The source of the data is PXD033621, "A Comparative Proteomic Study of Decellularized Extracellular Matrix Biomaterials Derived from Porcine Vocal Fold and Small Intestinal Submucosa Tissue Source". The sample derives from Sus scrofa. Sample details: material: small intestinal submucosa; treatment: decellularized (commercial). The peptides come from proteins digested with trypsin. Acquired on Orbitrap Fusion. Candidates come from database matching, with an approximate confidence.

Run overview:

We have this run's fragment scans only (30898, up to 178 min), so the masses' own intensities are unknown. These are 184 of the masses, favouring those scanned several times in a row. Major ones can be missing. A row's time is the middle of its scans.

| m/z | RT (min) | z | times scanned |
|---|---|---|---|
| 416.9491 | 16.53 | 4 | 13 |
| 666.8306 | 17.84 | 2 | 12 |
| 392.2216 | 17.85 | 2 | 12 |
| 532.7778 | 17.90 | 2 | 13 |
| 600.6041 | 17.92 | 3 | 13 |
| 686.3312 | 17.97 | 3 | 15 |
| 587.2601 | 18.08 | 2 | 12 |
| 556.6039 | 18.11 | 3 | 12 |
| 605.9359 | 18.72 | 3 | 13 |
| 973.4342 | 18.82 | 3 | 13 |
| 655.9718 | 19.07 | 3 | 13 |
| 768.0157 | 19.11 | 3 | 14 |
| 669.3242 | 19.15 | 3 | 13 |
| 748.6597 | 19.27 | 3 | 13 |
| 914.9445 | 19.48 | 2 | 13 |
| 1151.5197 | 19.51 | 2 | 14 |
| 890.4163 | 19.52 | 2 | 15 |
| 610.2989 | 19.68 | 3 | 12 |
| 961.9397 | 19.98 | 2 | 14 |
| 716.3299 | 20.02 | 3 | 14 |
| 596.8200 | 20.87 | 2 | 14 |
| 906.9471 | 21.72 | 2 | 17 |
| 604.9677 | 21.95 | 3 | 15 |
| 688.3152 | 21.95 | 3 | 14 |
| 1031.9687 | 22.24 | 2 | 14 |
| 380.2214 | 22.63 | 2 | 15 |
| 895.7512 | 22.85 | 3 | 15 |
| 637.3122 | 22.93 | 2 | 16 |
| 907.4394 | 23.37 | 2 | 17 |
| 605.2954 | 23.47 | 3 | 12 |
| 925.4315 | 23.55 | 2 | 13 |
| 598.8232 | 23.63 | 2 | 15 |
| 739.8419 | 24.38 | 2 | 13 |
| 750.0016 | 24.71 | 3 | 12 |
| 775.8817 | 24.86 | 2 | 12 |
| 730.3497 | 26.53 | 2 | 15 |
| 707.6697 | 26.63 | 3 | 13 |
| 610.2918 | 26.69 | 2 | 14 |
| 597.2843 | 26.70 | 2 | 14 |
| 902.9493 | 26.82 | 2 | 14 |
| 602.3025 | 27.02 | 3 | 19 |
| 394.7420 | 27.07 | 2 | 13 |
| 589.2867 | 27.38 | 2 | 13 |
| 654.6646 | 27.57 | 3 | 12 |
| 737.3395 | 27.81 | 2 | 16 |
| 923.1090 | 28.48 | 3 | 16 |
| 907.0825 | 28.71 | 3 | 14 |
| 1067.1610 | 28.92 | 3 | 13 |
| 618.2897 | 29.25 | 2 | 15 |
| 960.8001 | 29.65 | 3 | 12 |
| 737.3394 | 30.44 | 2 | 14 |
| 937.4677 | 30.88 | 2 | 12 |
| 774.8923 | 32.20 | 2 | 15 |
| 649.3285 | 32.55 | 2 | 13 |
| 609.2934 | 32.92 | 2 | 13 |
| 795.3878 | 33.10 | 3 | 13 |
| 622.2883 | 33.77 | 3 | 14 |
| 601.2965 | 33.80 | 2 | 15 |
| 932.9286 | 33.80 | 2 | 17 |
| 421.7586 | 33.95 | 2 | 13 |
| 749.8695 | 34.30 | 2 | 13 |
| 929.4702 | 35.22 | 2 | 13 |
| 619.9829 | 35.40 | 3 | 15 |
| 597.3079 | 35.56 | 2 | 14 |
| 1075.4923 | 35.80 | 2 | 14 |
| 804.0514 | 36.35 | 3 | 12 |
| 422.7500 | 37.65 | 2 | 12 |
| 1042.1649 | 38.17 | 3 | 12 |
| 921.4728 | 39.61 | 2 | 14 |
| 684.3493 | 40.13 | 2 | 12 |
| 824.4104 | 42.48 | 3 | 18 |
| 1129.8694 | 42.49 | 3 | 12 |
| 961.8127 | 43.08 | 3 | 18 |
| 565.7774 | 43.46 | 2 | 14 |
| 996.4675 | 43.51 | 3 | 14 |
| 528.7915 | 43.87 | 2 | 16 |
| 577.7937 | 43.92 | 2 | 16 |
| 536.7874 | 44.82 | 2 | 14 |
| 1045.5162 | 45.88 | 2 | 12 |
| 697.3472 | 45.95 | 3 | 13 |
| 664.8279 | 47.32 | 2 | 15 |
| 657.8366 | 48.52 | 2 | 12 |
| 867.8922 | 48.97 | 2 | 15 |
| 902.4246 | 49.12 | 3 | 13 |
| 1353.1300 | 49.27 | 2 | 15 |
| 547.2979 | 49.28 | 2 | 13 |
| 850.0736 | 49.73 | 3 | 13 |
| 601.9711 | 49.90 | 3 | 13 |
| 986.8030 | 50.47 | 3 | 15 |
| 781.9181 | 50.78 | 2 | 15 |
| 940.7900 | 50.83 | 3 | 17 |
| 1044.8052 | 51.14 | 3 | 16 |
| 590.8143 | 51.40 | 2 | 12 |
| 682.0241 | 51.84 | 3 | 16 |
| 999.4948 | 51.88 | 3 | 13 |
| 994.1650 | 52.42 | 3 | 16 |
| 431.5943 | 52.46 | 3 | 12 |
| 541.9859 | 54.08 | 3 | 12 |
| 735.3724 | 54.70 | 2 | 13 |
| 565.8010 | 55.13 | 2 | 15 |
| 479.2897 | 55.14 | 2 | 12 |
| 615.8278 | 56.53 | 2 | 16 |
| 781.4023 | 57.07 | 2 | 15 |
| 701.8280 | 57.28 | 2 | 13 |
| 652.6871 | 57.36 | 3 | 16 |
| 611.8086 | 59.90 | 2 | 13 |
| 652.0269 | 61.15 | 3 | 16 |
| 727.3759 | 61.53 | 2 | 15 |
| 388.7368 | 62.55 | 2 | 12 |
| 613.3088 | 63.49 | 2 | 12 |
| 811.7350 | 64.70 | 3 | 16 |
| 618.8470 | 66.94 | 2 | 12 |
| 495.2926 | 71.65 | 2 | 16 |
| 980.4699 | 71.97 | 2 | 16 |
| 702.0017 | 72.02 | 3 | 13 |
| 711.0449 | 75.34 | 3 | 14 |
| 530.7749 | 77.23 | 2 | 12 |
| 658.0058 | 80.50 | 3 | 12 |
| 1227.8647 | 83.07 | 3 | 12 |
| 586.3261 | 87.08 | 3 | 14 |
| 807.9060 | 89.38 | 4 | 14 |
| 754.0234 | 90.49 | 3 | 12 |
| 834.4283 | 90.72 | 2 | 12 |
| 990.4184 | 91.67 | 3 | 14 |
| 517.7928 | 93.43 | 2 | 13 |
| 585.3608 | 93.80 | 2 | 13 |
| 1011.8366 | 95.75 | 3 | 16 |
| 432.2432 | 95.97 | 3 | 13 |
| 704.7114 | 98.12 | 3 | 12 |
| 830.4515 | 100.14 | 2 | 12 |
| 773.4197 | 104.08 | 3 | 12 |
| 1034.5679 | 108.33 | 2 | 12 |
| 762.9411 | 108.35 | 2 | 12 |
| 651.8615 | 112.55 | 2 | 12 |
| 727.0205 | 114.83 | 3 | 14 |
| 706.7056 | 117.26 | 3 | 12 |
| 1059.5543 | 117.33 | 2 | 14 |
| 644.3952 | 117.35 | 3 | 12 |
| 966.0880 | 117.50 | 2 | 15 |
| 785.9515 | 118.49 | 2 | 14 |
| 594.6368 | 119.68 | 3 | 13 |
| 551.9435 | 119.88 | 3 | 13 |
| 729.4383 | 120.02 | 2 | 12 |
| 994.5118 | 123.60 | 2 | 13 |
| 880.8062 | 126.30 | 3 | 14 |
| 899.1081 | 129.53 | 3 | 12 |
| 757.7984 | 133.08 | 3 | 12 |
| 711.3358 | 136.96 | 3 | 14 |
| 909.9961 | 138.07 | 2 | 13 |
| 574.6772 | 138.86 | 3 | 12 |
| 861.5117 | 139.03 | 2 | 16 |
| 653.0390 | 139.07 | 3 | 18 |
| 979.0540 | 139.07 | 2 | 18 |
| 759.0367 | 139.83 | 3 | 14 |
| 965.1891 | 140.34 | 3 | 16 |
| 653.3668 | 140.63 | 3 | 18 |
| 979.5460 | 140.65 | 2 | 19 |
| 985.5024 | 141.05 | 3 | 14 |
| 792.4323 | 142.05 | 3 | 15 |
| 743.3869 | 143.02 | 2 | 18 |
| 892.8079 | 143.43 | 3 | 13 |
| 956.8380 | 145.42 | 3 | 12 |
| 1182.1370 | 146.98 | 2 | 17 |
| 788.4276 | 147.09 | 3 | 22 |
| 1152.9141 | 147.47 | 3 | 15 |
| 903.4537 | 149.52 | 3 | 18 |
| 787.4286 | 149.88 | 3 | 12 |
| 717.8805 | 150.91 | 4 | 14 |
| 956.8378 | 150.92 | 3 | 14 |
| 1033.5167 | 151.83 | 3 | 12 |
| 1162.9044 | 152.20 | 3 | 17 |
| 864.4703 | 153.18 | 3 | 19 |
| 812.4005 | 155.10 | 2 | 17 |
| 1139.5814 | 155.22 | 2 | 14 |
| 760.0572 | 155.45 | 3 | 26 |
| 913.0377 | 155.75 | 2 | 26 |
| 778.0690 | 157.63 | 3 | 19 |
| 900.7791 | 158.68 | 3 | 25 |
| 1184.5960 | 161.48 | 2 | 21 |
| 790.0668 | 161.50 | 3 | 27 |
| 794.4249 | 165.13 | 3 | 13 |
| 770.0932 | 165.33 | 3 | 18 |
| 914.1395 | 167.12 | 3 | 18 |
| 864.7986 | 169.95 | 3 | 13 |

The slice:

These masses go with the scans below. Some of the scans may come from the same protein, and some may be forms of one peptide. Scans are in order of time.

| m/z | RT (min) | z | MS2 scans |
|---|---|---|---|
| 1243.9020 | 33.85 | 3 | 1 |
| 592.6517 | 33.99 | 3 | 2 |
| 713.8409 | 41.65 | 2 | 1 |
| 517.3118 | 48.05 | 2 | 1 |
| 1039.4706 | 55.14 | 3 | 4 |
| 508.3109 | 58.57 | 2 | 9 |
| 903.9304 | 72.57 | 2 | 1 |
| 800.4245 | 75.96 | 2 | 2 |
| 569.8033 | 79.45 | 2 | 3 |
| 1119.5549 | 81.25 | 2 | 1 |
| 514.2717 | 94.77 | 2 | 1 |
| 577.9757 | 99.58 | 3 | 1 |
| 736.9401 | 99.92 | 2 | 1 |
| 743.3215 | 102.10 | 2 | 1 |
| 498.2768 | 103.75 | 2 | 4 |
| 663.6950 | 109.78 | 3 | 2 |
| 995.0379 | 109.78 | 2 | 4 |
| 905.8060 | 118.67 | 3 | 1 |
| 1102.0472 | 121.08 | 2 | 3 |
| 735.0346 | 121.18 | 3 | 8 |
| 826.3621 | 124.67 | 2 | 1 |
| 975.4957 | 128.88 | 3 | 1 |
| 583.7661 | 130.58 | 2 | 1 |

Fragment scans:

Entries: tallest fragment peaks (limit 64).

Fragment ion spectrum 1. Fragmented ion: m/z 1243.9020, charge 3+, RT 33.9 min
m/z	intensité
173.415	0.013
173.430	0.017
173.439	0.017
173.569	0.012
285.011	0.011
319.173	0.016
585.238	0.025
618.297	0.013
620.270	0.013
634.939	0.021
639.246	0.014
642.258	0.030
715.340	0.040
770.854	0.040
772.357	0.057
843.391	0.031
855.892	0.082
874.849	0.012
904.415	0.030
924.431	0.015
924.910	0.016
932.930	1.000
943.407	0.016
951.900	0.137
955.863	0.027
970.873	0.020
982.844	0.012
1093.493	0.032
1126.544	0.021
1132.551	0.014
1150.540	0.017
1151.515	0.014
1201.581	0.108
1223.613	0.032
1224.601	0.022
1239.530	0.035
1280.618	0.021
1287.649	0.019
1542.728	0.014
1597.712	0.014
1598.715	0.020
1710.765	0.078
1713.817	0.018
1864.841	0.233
First choice: no confident match

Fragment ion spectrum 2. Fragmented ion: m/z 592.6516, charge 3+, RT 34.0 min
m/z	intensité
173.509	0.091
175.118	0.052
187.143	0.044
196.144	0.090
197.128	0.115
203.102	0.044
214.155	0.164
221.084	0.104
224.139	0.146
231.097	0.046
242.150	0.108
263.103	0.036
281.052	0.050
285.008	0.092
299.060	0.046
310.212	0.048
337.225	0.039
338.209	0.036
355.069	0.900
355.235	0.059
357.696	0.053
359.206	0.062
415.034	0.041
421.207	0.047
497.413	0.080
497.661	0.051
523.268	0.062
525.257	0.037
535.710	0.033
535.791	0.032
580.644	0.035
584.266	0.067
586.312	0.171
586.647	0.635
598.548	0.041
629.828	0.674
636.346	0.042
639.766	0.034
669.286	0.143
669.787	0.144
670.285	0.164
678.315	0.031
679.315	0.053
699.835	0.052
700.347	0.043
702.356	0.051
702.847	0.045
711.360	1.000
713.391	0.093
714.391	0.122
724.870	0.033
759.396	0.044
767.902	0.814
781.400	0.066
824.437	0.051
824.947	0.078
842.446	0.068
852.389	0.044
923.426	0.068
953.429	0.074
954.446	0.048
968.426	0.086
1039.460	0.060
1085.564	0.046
First choice: QLIYSTNSRPTGVPSR
Certainty: very strong
Alternatives: none found
Ions assigned:
m/z 175.118: y1
m/z 197.128: internal VP
m/z 214.155: a2
m/z 224.139: b2-H2O
m/z 242.150: b2
m/z 337.225: b3-H2O
m/z 338.209: b3-NH3
m/z 355.235: b3
m/z 359.206: y3
m/z 523.268: b9-H2O++
m/z 535.791: y10++
m/z 586.312: y11++
m/z 586.647: parent-H2O+++
m/z 629.828: y12++
m/z 702.356: y13-H2O++
m/z 702.847: y13-NH3++
m/z 711.360: y13++
m/z 713.391: y7
m/z 759.396: y14-NH3++
m/z 767.902: y14++
m/z 824.437: y15++

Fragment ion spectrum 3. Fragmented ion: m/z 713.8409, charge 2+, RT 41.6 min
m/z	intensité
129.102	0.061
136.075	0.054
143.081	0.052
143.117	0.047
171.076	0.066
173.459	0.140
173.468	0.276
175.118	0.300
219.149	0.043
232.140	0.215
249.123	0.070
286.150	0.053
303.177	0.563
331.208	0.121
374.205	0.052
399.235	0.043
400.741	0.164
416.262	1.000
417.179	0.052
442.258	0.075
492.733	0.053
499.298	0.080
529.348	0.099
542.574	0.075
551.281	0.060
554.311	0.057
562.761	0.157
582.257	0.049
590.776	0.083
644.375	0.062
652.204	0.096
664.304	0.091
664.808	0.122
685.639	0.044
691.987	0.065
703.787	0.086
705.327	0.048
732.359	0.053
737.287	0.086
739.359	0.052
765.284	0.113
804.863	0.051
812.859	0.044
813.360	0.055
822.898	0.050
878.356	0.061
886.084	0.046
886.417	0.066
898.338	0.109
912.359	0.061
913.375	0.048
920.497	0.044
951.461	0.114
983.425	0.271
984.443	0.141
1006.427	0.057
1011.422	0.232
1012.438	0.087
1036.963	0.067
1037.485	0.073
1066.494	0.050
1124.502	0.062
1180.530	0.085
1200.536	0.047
First choice: VFNDC[Trioxidation]RDIIQR
Certainty: strong
Alternatives: none found
Ions assigned:
m/z 175.118: y1
m/z 219.149: a2
m/z 286.150: y2-NH3
m/z 303.177: y2
m/z 399.235: y3-NH3
m/z 400.741: y6++
m/z 416.262: y3
m/z 529.348: y4
m/z 562.761: b9++
m/z 582.257: y9-NH3++
m/z 590.776: y9++
m/z 644.375: y5
m/z 664.304: y10++
m/z 664.808: y10++ isotope
m/z 705.327: parent-NH3++
m/z 765.284: b6-H2O
m/z 898.338: b7
m/z 951.461: y7
m/z 983.425: a8
m/z 1011.422: b8
m/z 1066.494: y8
m/z 1124.502: b9
m/z 1180.530: y9

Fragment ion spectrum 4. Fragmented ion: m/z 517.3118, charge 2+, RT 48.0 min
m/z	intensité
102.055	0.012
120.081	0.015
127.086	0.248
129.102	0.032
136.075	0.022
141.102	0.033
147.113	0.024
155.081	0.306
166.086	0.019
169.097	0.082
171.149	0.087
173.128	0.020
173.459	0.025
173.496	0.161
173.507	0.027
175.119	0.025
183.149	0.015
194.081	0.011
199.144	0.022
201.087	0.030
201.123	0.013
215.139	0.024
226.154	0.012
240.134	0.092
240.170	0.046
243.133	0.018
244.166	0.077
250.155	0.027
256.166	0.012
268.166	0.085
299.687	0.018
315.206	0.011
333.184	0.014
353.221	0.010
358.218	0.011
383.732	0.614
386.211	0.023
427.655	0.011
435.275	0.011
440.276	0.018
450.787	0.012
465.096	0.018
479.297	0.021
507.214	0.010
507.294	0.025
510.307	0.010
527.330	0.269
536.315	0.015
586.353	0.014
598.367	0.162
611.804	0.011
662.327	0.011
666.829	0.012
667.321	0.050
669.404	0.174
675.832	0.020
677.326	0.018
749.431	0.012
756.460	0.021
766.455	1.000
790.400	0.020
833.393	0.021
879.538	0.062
First choice: GPLPAAPLAAR
Certainty: very strong
Alternatives: none found
Ions assigned:
m/z 127.086: a2
m/z 141.102: internal PA-CO
m/z 155.081: b2
m/z 169.097: internal PA
m/z 175.119: y1
m/z 240.134: internal PAA
m/z 240.170: a3
m/z 250.155: b3-H2O
m/z 256.166: internal LAA
m/z 268.166: b3
m/z 299.687: y6++
m/z 353.221: internal LPAA
m/z 383.732: y8++
m/z 440.276: y9++
m/z 479.297: a6
m/z 507.294: b6
m/z 510.307: y5-NH3
m/z 527.330: y5
m/z 598.367: y6
m/z 669.404: y7
m/z 749.431: y8-NH3
m/z 766.455: y8
m/z 879.538: y9

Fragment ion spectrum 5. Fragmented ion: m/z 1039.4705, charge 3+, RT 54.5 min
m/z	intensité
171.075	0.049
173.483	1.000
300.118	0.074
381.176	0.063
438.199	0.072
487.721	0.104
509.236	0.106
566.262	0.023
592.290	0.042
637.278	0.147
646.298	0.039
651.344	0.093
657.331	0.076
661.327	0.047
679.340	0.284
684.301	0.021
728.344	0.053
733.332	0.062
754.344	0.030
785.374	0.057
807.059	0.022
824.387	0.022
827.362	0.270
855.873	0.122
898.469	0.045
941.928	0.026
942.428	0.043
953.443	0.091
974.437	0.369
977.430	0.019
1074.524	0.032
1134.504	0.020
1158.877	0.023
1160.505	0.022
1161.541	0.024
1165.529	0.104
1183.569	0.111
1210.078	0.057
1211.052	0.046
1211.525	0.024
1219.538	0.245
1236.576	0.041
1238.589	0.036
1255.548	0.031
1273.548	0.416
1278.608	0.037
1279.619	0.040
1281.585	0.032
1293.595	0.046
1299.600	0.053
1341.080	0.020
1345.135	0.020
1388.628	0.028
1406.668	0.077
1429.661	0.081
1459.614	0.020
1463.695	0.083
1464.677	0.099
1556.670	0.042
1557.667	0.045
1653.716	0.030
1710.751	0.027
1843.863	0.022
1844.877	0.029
First choice: not identified

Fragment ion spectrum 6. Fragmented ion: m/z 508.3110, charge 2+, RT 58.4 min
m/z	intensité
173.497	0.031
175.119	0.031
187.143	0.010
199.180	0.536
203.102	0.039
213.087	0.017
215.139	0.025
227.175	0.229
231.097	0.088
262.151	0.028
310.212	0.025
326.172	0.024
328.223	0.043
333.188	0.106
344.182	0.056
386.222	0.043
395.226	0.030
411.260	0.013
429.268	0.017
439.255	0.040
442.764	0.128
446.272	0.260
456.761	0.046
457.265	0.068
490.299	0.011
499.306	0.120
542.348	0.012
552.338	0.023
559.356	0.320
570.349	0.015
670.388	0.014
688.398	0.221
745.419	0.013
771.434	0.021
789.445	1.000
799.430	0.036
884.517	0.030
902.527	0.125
First choice: ILTEIIASR
Certainty: very strong
Alternatives: none found
Ions assigned:
m/z 175.119: y1
m/z 187.143: internal LT-CO
m/z 199.180: a2
m/z 203.102: internal TE-CO
m/z 213.087: internal TE-H2O
m/z 215.139: internal LT
m/z 227.175: b2
m/z 231.097: internal TE
m/z 262.151: y2
m/z 310.212: b3-H2O
m/z 326.172: internal LTE-H2O
m/z 328.223: b3
m/z 333.188: y3
m/z 344.182: internal LTE
m/z 386.222: y7-H2O++
m/z 395.226: y7++
m/z 429.268: a4
m/z 439.255: b4-H2O
m/z 442.764: y8-H2O++
m/z 446.272: y4
m/z 457.265: b4
m/z 499.306: parent-H2O++
m/z 552.338: b5-H2O
m/z 559.356: y5
m/z 570.349: b5
m/z 670.388: y6-H2O
m/z 688.398: y6
m/z 771.434: y7-H2O
m/z 789.445: y7
m/z 884.517: y8-H2O
m/z 902.527: y8

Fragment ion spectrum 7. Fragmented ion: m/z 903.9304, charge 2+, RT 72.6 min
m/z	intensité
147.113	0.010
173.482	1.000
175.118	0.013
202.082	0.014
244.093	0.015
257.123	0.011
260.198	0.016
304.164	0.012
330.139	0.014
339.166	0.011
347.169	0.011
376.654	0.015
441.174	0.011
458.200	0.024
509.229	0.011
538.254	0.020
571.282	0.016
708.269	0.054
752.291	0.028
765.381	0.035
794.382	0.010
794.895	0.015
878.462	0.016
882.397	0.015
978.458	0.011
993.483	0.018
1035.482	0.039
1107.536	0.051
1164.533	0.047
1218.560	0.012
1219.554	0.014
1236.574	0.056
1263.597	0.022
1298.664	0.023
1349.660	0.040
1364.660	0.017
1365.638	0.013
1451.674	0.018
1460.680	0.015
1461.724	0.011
First choice: SNQQLENDLNLM[Dioxidation]DIK
Certainty: strong
Alternatives: none found
Ions assigned:
m/z 147.113: y1
m/z 202.082: b2
m/z 260.198: y2
m/z 330.139: b3
m/z 441.174: b4-NH3
m/z 458.200: b4
m/z 538.254: y4
m/z 571.282: b5
m/z 765.381: y6
m/z 794.382: y13-H2O++
m/z 878.462: y7
m/z 993.483: y8
m/z 1107.536: y9
m/z 1218.560: y10-H2O
m/z 1219.554: y10-NH3
m/z 1236.574: y10
m/z 1349.660: y11
m/z 1460.680: y12-NH3

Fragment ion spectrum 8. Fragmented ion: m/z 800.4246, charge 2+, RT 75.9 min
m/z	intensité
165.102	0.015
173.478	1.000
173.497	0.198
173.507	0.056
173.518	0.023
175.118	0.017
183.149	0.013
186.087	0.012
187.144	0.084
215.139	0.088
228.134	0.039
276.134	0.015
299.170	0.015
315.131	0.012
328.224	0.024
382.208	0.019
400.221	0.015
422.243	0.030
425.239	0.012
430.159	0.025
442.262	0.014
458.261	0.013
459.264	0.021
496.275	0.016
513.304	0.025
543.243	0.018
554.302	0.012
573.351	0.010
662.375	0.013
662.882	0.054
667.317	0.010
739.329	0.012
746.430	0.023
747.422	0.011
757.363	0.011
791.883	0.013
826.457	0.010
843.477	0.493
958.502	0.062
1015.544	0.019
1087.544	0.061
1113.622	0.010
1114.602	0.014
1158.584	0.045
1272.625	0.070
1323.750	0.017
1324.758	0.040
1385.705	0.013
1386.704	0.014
First choice: TLINAEDPP[Oxidation]M[Oxidation]IVVR
Certainty: weak
Alternatives: TLINAEDP[Oxidation]PM[Oxidation]IVVR, very weak
Too few site-determining ions to place the modification firmly.
Ions assigned, taking the likeliest candidate:
m/z 175.118: y1
m/z 187.144: a2
m/z 215.139: b2
m/z 299.170: internal INA
m/z 315.131: internal NAE
m/z 328.224: b3
m/z 422.243: y7++
m/z 425.239: b4-NH3
m/z 430.159: internal NAED
m/z 442.262: b4
m/z 459.264: internal M[Oxidation]IVV
m/z 496.275: b5-NH3
m/z 513.304: b5
m/z 746.430: y6
m/z 757.363: b7
m/z 826.457: y7-NH3
m/z 843.477: y7
m/z 958.502: y8
m/z 1087.544: y9
m/z 1158.584: y10
m/z 1272.625: y11
m/z 1385.705: y12
m/z 1386.704: y12 isotope

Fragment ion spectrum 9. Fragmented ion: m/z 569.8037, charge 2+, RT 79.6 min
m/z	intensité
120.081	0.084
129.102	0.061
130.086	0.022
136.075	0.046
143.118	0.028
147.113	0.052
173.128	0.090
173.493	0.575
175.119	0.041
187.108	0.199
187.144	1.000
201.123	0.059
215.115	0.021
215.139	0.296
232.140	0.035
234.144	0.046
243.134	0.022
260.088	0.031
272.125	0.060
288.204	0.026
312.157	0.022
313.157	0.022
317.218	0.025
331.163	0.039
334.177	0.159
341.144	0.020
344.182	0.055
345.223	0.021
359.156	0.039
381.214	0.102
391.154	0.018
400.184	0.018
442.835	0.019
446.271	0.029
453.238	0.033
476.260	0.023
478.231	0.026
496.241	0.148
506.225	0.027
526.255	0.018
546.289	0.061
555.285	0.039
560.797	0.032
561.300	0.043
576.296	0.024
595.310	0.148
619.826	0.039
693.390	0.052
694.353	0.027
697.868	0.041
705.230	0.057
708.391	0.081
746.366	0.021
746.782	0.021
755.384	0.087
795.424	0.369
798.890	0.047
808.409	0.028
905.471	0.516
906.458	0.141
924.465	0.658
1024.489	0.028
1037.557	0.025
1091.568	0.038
First choice: TLESLVDFSK
Certainty: very strong
Alternatives: none found
Ions assigned:
m/z 120.081: immonium F
m/z 129.102: y1-H2O
m/z 130.086: y1-NH3
m/z 147.113: y1
m/z 173.128: internal SL-CO
m/z 187.144: a2
m/z 201.123: internal SL
m/z 215.139: b2
m/z 234.144: y2
m/z 243.134: internal LE
m/z 344.182: b3
m/z 381.214: y3
m/z 478.231: y4-H2O
m/z 496.241: y4
m/z 560.797: parent-H2O++
m/z 561.300: parent-H2O++ isotope
m/z 595.310: y5
m/z 708.391: y6
m/z 795.424: y7
m/z 905.471: b8
m/z 906.458: y8-H2O
m/z 924.465: y8
m/z 1037.557: y9

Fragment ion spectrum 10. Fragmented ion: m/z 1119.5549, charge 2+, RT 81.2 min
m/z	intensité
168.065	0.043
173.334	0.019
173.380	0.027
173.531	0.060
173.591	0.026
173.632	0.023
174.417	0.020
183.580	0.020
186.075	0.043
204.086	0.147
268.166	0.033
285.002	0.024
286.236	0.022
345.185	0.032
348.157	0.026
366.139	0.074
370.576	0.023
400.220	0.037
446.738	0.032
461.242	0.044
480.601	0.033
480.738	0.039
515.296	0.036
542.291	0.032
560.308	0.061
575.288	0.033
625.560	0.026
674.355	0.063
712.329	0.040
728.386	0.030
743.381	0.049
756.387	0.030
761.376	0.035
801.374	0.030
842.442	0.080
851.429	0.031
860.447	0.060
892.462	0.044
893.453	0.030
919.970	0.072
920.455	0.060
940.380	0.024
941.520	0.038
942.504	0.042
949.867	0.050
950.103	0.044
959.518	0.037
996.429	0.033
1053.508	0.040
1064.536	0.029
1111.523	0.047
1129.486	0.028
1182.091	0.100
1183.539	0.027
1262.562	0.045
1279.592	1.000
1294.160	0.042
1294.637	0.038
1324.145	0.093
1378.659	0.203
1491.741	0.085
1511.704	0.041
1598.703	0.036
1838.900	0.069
First choice: VSVNPSYLVPESDYSNNVVR
Certainty: strong
Alternatives: none found
Ions assigned:
m/z 268.166: b3-H2O
m/z 348.157: internal PSY
m/z 400.220: b4
m/z 461.242: internal PSYL
m/z 560.308: internal PSYLV
m/z 842.442: b8-H2O
m/z 851.429: y7
m/z 860.447: b8
m/z 941.520: b9-H2O
m/z 942.504: b9-NH3
m/z 959.518: b9
m/z 1053.508: y9
m/z 1262.562: y11-NH3
m/z 1279.592: y11
m/z 1378.659: y12
m/z 1491.741: y13
m/z 1838.900: y16

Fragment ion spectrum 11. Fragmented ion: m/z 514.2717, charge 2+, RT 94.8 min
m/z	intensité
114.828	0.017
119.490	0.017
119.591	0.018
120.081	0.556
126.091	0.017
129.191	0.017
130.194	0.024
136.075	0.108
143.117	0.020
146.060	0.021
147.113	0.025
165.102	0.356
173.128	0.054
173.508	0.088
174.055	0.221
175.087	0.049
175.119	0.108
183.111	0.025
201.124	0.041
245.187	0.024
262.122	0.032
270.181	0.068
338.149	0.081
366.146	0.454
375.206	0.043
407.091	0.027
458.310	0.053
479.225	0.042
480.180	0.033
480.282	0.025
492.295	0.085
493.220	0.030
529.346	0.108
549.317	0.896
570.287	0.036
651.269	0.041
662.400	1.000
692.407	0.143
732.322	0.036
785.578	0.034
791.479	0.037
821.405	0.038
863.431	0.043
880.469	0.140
First choice: FW[Dioxidation]IGGFIR
Certainty: strong
Alternatives: none found
Ions assigned:
m/z 120.081: immonium F
m/z 175.119: y1
m/z 338.149: a2
m/z 366.146: b2
m/z 375.206: internal IGGF
m/z 479.225: b3
m/z 492.295: y4
m/z 549.317: y5
m/z 662.400: y6
m/z 880.469: y7

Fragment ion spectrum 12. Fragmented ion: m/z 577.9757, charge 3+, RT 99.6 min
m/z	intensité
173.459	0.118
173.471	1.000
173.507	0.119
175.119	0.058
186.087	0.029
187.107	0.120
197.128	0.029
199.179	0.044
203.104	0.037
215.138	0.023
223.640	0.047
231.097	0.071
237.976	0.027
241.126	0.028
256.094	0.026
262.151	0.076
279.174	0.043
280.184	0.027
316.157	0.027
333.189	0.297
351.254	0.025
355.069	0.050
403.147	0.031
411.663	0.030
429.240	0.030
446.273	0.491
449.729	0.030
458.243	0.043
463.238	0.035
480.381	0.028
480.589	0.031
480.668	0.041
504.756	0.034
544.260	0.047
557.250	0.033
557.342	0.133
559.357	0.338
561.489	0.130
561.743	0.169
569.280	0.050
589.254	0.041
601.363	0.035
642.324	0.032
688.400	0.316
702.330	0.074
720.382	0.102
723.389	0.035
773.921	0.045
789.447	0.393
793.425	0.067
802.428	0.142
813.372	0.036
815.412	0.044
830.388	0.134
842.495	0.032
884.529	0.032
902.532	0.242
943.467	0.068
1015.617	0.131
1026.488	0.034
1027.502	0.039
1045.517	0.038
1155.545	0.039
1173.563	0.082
Relative to scan 6, this peptide measures about 716.30 Da heavier. Recurring here: scan 6's y1, y2, y3, y4, y5, y6, y7 and y8. Shifted by that mass: scan 6's b2 to 943.467 (b9 here), b4 to 1173.563 (b11 here).
First choice: GAGTDEK[Carboxymethyl]ILTEIIASR
Certainty: moderate
Alternatives: none found
Ions assigned:
m/z 175.119: y1
m/z 186.087: b3
m/z 197.128: internal LT-H2O
m/z 203.104: internal TE-CO
m/z 215.138: internal LT
m/z 223.640: y4++
m/z 231.097: internal TE
m/z 262.151: y2
m/z 280.184: y5++
m/z 333.189: y3
m/z 403.147: internal GTDE
m/z 446.273: y4
m/z 463.238: b9-H2O++
m/z 544.260: internal DEK[Carboxymethyl]I
m/z 559.357: y5
m/z 601.363: y10++
m/z 688.400: y6
m/z 773.921: y13++
m/z 789.447: y7
m/z 793.425: y14-H2O++
m/z 802.428: y14++
m/z 830.388: b8
m/z 884.529: y8-H2O
m/z 902.532: y8
m/z 943.467: b9
m/z 1015.617: y9
m/z 1027.502: b10-NH3
m/z 1155.545: b11-H2O
m/z 1173.563: b11

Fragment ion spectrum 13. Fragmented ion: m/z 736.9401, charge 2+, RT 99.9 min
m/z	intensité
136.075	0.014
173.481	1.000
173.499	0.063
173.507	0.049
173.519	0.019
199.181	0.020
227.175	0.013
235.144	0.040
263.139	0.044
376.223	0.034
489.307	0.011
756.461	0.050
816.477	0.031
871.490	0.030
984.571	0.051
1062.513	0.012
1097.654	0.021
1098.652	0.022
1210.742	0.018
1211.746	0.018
First choice: YVIILDPAISIQK
Certainty: strong
Alternatives: none found
Ions assigned:
m/z 136.075: immonium Y
m/z 235.144: a2
m/z 263.139: b2
m/z 376.223: b3
m/z 489.307: b4
m/z 756.461: y7
m/z 871.490: y8
m/z 984.571: y9
m/z 1097.654: y10
m/z 1098.652: y10 isotope
m/z 1210.742: y11
m/z 1211.746: y11 isotope

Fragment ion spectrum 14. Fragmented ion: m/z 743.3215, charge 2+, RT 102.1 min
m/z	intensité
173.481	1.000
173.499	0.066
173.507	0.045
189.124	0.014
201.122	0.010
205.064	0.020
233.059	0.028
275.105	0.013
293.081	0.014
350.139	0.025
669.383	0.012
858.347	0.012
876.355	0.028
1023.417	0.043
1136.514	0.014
First choice: TSC[Trioxidation]QSHLAFIC[Carboxymethyl]AV
Certainty: very weak
Alternatives: none found
Ions assigned:
m/z 189.124: y2
m/z 350.139: y3
m/z 858.347: b8-H2O
m/z 876.355: b8
m/z 1023.417: b9
m/z 1136.514: b10

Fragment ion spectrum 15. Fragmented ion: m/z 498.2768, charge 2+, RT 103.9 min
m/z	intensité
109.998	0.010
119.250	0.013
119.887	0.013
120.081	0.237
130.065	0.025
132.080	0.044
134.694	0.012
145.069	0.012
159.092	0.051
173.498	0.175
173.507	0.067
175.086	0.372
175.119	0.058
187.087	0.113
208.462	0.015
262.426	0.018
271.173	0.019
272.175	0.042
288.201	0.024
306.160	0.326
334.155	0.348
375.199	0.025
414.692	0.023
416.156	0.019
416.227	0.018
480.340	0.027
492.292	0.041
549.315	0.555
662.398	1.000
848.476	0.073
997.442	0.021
Relative to scan 11, the neutral mass is about 31.99 Da lighter. The peaks in common include scan 11's y1, y4, y5 and y6. Moved by the same mass: scan 11's b2 to 334.155, y7 to 848.476.
First choice: FWIGGFIR
Certainty: very strong
Alternatives: none found
Ions assigned:
m/z 120.081: immonium F
m/z 159.092: immonium W
m/z 175.119: y1
m/z 271.173: y2-NH3
m/z 288.201: y2
m/z 306.160: a2
m/z 334.155: b2
m/z 375.199: internal IGGF
m/z 416.227: y7-NH3++
m/z 492.292: y4
m/z 549.315: y5
m/z 662.398: y6
m/z 848.476: y7

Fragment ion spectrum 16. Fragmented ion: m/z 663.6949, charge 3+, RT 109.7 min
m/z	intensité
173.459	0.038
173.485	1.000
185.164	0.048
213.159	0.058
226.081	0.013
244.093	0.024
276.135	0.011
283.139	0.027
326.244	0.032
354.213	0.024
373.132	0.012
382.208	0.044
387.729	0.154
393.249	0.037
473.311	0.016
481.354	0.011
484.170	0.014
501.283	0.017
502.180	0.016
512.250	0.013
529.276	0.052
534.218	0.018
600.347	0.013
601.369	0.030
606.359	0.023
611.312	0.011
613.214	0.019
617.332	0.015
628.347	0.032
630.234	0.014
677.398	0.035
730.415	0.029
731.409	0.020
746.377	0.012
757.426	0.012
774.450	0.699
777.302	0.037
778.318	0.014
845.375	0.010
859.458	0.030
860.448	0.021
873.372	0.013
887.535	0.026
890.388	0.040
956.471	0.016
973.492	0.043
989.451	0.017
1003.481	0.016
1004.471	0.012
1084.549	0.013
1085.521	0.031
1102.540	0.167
First choice: VLIFQEENEIPANVFVK
Certainty: very strong
Alternatives: none found
Ions assigned:
m/z 185.164: a2
m/z 213.159: b2
m/z 226.081: internal EN-H2O
m/z 244.093: internal EN
m/z 276.135: internal FQ
m/z 283.139: internal PAN
m/z 326.244: b3
m/z 373.132: internal EEN
m/z 382.208: internal PANV
m/z 387.729: y7++
m/z 393.249: y3
m/z 473.311: b4
m/z 502.180: internal EENE
m/z 529.276: internal PANVF
m/z 534.218: internal FQEE
m/z 601.369: b5
m/z 606.359: y5
m/z 628.347: internal PANVFV
m/z 677.398: y6
m/z 730.415: b6
m/z 757.426: y7-NH3
m/z 774.450: y7
m/z 859.458: b7
m/z 887.535: y8
m/z 956.471: b8-NH3
m/z 973.492: b8
m/z 1085.521: b9-NH3
m/z 1102.540: b9

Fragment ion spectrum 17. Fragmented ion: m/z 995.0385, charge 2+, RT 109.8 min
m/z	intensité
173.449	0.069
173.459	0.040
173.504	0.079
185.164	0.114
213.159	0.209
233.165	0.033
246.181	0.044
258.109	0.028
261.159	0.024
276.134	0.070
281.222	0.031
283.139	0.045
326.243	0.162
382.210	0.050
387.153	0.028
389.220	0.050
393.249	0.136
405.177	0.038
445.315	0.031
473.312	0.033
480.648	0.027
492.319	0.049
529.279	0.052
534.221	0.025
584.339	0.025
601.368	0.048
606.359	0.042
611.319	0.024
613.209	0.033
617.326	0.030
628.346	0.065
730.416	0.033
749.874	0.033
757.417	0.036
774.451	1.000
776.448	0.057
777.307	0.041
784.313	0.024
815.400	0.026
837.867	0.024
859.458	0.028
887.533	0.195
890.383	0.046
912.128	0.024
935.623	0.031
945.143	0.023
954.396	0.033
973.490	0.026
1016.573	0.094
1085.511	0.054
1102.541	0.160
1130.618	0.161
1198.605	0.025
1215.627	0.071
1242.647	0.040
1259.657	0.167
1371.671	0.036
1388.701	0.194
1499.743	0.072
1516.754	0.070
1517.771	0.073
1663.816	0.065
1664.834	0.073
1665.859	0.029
Same neutral mass as scan 16, in a different charge state and at about the same time. Recurring here: that scan's b6, b7, b8, b9, y3, y5, y7 and y8.
First choice: VLIFQEENEIPANVFVK
Certainty: very strong
Alternatives: none found
Ions assigned:
m/z 185.164: a2
m/z 213.159: b2
m/z 233.165: internal IF-CO
m/z 246.181: y2
m/z 258.109: internal QE
m/z 261.159: internal IF
m/z 276.134: internal FQ
m/z 283.139: internal PAN
m/z 326.243: b3
m/z 382.210: internal PANV
m/z 387.153: internal QEE
m/z 389.220: internal IFQ
m/z 393.249: y3
m/z 405.177: internal FQE
m/z 445.315: a4
m/z 473.312: b4
m/z 492.319: y4
m/z 529.279: internal PANVF
m/z 534.221: internal FQEE
m/z 584.339: b5-NH3
m/z 601.368: b5
m/z 606.359: y5
m/z 628.346: internal PANVFV
m/z 730.416: b6
m/z 749.874: y13-H2O++
m/z 757.417: y7-NH3
m/z 774.451: y7
m/z 859.458: b7
m/z 887.533: y8
m/z 973.490: b8
m/z 1016.573: y9
m/z 1085.511: b9-NH3
m/z 1102.541: b9
m/z 1130.618: y10
m/z 1198.605: b10-NH3
m/z 1215.627: b10
m/z 1242.647: y11-NH3
m/z 1259.657: y11
m/z 1371.671: y12-NH3
m/z 1388.701: y12
m/z 1499.743: y13-NH3
m/z 1516.754: y13
m/z 1517.771: y13 isotope
m/z 1663.816: y14
m/z 1664.834: y14 isotope

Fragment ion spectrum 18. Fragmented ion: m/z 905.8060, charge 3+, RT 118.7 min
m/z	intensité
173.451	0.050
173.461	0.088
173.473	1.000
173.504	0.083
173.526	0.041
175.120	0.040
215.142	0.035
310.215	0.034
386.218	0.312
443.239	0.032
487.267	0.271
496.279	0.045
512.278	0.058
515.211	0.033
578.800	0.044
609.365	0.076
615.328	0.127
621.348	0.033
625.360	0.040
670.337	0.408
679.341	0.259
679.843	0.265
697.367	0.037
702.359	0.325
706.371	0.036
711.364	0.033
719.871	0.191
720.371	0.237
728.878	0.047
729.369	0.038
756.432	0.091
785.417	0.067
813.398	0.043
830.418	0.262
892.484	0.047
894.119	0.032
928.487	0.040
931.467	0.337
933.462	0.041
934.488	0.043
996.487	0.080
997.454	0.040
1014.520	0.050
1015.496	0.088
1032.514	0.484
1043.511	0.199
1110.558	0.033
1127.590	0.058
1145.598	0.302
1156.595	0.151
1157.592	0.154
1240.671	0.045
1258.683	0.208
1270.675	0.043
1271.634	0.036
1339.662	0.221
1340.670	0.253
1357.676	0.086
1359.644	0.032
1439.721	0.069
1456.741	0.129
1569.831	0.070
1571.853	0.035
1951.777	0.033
First choice: IPSPTLFGDDINSVLLTTQSQTPNR picked at isotope +1
Certainty: very strong
Alternatives: none found
Ions assigned:
m/z 175.120: y1
m/z 215.142: internal TL
m/z 386.218: y3
m/z 487.267: y4
m/z 496.279: b5
m/z 609.365: b6
m/z 615.328: y5
m/z 702.359: y6
m/z 756.432: b7
m/z 813.398: y7-NH3
m/z 830.418: y7
m/z 928.487: b9
m/z 931.467: y8
m/z 1015.496: y9-NH3
m/z 1032.514: y9
m/z 1043.511: b10
m/z 1127.590: y10-H2O
m/z 1145.598: y10
m/z 1156.595: b11
m/z 1157.592: b11 isotope
m/z 1240.671: y11-H2O
m/z 1258.683: y11
m/z 1339.662: b13-H2O
m/z 1340.670: b13-H2O isotope
m/z 1357.676: b13
m/z 1439.721: b14-NH3
m/z 1456.741: b14
m/z 1569.831: b15

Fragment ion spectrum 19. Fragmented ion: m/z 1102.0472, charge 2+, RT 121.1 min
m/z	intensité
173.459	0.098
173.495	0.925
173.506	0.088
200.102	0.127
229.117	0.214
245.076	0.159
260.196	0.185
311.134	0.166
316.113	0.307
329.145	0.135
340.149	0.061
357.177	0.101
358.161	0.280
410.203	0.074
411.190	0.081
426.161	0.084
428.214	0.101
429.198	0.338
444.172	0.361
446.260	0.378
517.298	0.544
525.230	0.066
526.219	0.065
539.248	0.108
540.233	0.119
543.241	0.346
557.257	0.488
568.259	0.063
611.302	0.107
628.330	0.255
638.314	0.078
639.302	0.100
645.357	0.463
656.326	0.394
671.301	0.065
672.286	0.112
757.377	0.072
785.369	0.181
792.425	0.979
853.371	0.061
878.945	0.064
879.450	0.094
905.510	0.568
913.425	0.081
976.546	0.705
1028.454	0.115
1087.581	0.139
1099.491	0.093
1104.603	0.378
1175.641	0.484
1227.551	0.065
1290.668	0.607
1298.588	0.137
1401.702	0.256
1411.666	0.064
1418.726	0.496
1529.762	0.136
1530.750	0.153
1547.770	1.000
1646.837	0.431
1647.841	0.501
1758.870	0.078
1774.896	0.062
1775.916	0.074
First choice: IDEAQVEQDAQALFQAGELK
Certainty: very strong
Alternatives: none found
Ions assigned:
m/z 200.102: internal AQ
m/z 229.117: b2
m/z 245.076: internal DE
m/z 260.196: y2
m/z 311.134: internal EAQ-H2O
m/z 316.113: internal DEA
m/z 329.145: internal EAQ
m/z 340.149: b3-H2O
m/z 357.177: internal QVE
m/z 358.161: b3
m/z 411.190: b4-H2O
m/z 428.214: internal EAQV
m/z 429.198: b4
m/z 444.172: internal DEAQ
m/z 446.260: y4
m/z 517.298: y5
m/z 539.248: b5-H2O
m/z 540.233: b5-NH3
m/z 557.257: b5
m/z 628.330: y6-NH3
m/z 638.314: b6-H2O
m/z 639.302: b6-NH3
m/z 645.357: y6
m/z 656.326: b6
m/z 757.377: a7
m/z 785.369: b7
m/z 792.425: y7
m/z 878.945: y16-H2O++
m/z 879.450: y16-H2O++ isotope
m/z 905.510: y8
m/z 913.425: b8
m/z 976.546: y9
m/z 1028.454: b9
m/z 1087.581: y10-NH3
m/z 1099.491: b10
m/z 1104.603: y10
m/z 1175.641: y11
m/z 1227.551: b11
m/z 1290.668: y12
m/z 1298.588: b12
m/z 1401.702: y13-NH3
m/z 1411.666: b13
m/z 1418.726: y13
m/z 1529.762: y14-H2O
m/z 1530.750: y14-NH3
m/z 1547.770: y14
m/z 1646.837: y15
m/z 1647.841: y15 isotope
m/z 1774.896: y16

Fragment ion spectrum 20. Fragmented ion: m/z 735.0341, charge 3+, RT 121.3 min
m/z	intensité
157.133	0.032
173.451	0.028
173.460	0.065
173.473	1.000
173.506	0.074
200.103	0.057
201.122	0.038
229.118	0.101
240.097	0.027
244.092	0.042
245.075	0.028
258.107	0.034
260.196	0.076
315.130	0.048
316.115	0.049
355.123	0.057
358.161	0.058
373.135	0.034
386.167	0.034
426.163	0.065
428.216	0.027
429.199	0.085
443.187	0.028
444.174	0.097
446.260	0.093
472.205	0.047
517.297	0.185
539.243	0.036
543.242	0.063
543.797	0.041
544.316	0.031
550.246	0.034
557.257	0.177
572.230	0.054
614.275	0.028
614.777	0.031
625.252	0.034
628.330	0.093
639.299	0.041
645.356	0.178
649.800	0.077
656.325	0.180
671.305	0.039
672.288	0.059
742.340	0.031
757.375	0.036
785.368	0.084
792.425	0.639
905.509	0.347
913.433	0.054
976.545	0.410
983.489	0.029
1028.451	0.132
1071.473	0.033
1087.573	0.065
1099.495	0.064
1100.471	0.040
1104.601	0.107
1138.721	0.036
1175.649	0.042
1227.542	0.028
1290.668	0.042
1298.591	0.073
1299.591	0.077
Same neutral mass as scan 19, at another charge and at about the same time. Shared peaks include scan 19's y5, y6, y7, y8, y9, y10, y11 and y12.
First choice: IDEAQVEQDAQALFQAGELK
Certainty: very strong
Alternatives: none found
Ions assigned:
m/z 200.103: internal AQ
m/z 201.122: a2
m/z 229.118: b2
m/z 240.097: internal EQ-H2O
m/z 244.092: internal QD
m/z 245.075: internal DE
m/z 258.107: internal EQ
m/z 260.196: y2
m/z 315.130: internal QDA
m/z 316.115: internal DEA
m/z 355.123: internal EQD-H2O
m/z 358.161: b3
m/z 373.135: internal EQD
m/z 386.167: internal DAQA
m/z 428.216: internal EAQV
m/z 429.199: b4
m/z 443.187: internal QDAQ
m/z 444.174: internal DEAQ
m/z 446.260: y4
m/z 472.205: internal VEQD
m/z 517.297: y5
m/z 539.243: b5-H2O
m/z 543.797: y10-H2O++
m/z 557.257: b5
m/z 628.330: y6-NH3
m/z 639.299: b6-NH3
m/z 645.356: y6
m/z 656.325: b6
m/z 757.375: a7
m/z 785.368: b7
m/z 792.425: y7
m/z 905.509: y8
m/z 913.433: b8
m/z 976.545: y9
m/z 1028.451: b9
m/z 1087.573: y10-NH3
m/z 1099.495: b10
m/z 1104.601: y10
m/z 1175.649: y11
m/z 1227.542: b11
m/z 1290.668: y12
m/z 1298.591: b12
m/z 1299.591: b12 isotope

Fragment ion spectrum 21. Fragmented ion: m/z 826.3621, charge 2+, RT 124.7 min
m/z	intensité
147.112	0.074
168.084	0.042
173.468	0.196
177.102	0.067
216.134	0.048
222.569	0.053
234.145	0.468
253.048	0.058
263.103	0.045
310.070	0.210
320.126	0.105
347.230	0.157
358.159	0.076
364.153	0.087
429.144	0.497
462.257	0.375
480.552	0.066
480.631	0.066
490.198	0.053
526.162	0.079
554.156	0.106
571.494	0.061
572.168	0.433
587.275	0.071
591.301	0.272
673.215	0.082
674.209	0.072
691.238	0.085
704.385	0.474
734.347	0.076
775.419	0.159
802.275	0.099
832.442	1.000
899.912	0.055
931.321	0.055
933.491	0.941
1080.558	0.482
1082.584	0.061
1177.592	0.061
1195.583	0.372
First choice: TC[Trioxidation]GFDFTGALEDISK
Certainty: strong
Alternatives: none found
Ions assigned:
m/z 147.112: y1
m/z 216.134: y2-H2O
m/z 234.145: y2
m/z 253.048: b2
m/z 263.103: internal FD
m/z 310.070: b3
m/z 320.126: internal GFD
m/z 347.230: y3
m/z 358.159: internal LED
m/z 364.153: internal DFT
m/z 462.257: y4
m/z 554.156: b5-H2O
m/z 572.168: b5
m/z 591.301: y5
m/z 704.385: y6
m/z 775.419: y7
m/z 802.275: b7-H2O
m/z 832.442: y8
m/z 933.491: y9
m/z 1080.558: y10
m/z 1195.583: y11

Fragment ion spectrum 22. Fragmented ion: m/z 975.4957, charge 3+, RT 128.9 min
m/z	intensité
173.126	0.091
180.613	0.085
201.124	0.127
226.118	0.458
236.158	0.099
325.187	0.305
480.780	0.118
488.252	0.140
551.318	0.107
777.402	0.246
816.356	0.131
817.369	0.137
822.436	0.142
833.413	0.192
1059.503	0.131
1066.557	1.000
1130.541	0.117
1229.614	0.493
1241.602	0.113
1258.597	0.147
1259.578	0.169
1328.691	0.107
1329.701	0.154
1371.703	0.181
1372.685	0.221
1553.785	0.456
First choice: TVLELM[Dioxidation]NPEAQLPQVYPFAAELYQK
Certainty: strong
Alternatives: none found
Ions assigned:
m/z 173.126: a2
m/z 201.124: b2
m/z 226.118: internal PQ
m/z 325.187: internal PQV
m/z 488.252: internal PQVY
m/z 551.318: y4
m/z 777.402: y13++
m/z 822.436: y7
m/z 833.413: b7
m/z 1059.503: b9
m/z 1066.557: y9
m/z 1130.541: b10
m/z 1229.614: y10
m/z 1258.597: b11
m/z 1328.691: y11
m/z 1329.701: y11 isotope
m/z 1553.785: y13

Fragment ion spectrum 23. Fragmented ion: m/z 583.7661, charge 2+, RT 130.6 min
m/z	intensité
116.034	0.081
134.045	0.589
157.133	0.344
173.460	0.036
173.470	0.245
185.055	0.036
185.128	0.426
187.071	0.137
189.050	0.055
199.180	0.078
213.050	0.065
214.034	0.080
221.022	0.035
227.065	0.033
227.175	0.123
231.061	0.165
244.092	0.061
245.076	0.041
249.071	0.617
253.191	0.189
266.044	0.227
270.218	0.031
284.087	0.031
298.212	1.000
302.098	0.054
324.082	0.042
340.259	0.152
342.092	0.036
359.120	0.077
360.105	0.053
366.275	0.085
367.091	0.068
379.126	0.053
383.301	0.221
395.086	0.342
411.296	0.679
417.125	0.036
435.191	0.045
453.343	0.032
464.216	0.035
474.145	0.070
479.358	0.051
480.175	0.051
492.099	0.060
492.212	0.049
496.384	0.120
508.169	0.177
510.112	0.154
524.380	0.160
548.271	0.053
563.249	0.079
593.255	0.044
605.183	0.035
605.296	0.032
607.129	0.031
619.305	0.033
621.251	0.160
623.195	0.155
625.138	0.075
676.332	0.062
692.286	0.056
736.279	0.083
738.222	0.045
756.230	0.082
First choice: ALLLLC[Trioxidation]GGEDD
Certainty: strong
Alternatives: none found
Ions assigned:
m/z 116.034: y1-H2O
m/z 134.045: y1
m/z 157.133: a2
m/z 185.128: b2
m/z 187.071: internal GE
m/z 199.180: internal LL-CO
m/z 227.065: internal ED-H2O
m/z 227.175: internal LL
m/z 231.061: y2-H2O
m/z 244.092: internal GGE
m/z 245.076: internal ED
m/z 249.071: y2
m/z 266.044: internal C[Trioxidation]GG
m/z 270.218: a3
m/z 284.087: internal GED-H2O
m/z 298.212: b3
m/z 302.098: internal GED
m/z 340.259: internal LLL
m/z 359.120: internal GGED
m/z 360.105: y3-H2O
m/z 379.126: internal LC[Trioxidation]GG
m/z 383.301: a4
m/z 395.086: internal C[Trioxidation]GGE
m/z 411.296: b4
m/z 417.125: y4-H2O
m/z 435.191: internal LLC[Trioxidation]G
m/z 453.343: internal LLLL
m/z 474.145: y5-H2O
m/z 496.384: a5
m/z 524.380: b5
m/z 625.138: y6-H2O
m/z 738.222: y7-H2O
m/z 756.230: y7

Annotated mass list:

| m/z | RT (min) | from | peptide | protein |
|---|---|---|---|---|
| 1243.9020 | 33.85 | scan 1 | unlabelled | - |
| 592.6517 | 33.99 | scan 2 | QLIYSTNSRPTGVPSR | Ig-like domain-containing protein (A0A8D0NS20) |
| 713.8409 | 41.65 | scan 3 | VFNDC[Trioxidation]RDIIQR | Guanine nucleotide-binding protein G(s) subunit alpha (A0A480UPA5) |
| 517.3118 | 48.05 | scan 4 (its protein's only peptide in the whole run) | GPLPAAPLAAR | RTN4 (rests on one peptide) |
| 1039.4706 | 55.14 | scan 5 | unlabelled | - |
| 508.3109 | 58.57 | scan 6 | ILTEIIASR | Annexin (A0A8D0ZKN2) |
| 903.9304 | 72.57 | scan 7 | SNQQLENDLNLM[Dioxidation]DIK | ZNF774 |
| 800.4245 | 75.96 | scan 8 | TLINAEDPP[Oxidation]M[Oxidation]IVVR (uncertain) | ZNF774, if the peptide is right |
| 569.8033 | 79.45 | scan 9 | TLESLVDFSK | HADH |
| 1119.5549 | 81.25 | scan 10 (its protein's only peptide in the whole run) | VSVNPSYLVPESDYSNNVVR | LOX (rests on one peptide) |
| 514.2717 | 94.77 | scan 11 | FW[Dioxidation]IGGFIR | C-type lectin domain-containing protein (A0A4X1VP71) |
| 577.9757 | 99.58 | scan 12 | GAGTDEK[Carboxymethyl]ILTEIIASR (uncertain) | Annexin (A0A8D0ZKN2), if the peptide is right |
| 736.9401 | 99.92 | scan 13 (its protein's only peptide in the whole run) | YVIILDPAISIQK | alpha-glucosidase (A0A8D1LPQ7) (rests on one peptide) |
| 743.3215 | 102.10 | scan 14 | TSC[Trioxidation]QSHLAFIC[Carboxymethyl]AV (only a guess) | C-type lectin domain-containing protein (A0A4X1VP71), if the peptide is right |
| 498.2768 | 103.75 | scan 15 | FWIGGFIR | C-type lectin domain-containing protein (A0A4X1VP71) |
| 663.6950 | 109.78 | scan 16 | VLIFQEENEIPANVFVK | Serum deprivation-response protein (A0A8D0IRC1) |
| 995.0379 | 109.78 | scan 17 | VLIFQEENEIPANVFVK | Serum deprivation-response protein (A0A8D0IRC1) |
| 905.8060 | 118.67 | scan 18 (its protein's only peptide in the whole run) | IPSPTLFGDDINSVLLTTQSQTPNR picked at isotope +1 | alpha-glucosidase (A0A8D1LPQ7) (rests on one peptide) |
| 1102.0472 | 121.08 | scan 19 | IDEAQVEQDAQALFQAGELK | Annexin (A0A8D0ZKN2) |
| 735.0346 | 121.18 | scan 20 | IDEAQVEQDAQALFQAGELK | Annexin (A0A8D0ZKN2) |
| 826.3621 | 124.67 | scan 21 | TC[Trioxidation]GFDFTGALEDISK | GOT2 |
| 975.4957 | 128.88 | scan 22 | TVLELM[Dioxidation]NPEAQLPQVYPFAAELYQK | ZNF774 |
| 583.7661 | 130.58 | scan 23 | ALLLLC[Trioxidation]GGEDD | Annexin (A0A8D0ZKN2) |

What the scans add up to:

- Scans 6, 19, 20 and 23: 3 peptides of Annexin (A0A8D0ZKN2). These scans cover residues 109-117, 167-186 and 311-321 of its 321 residues. Scan 12 may belong here too.
- Scans 7 and 22: 2 peptides of Ras GTPase-activating-like protein IQGAP1 (ZNF774, A0A8D1QUC7). These scans cover residues 459-483 and 954-968 of its 1709 residues. Scan 8 may belong here too.
- Scans 13 and 18: 2 peptides of alpha-glucosidase (A0A8D1LPQ7). These scans cover residues 134-158 and 423-435 of its 1565 residues.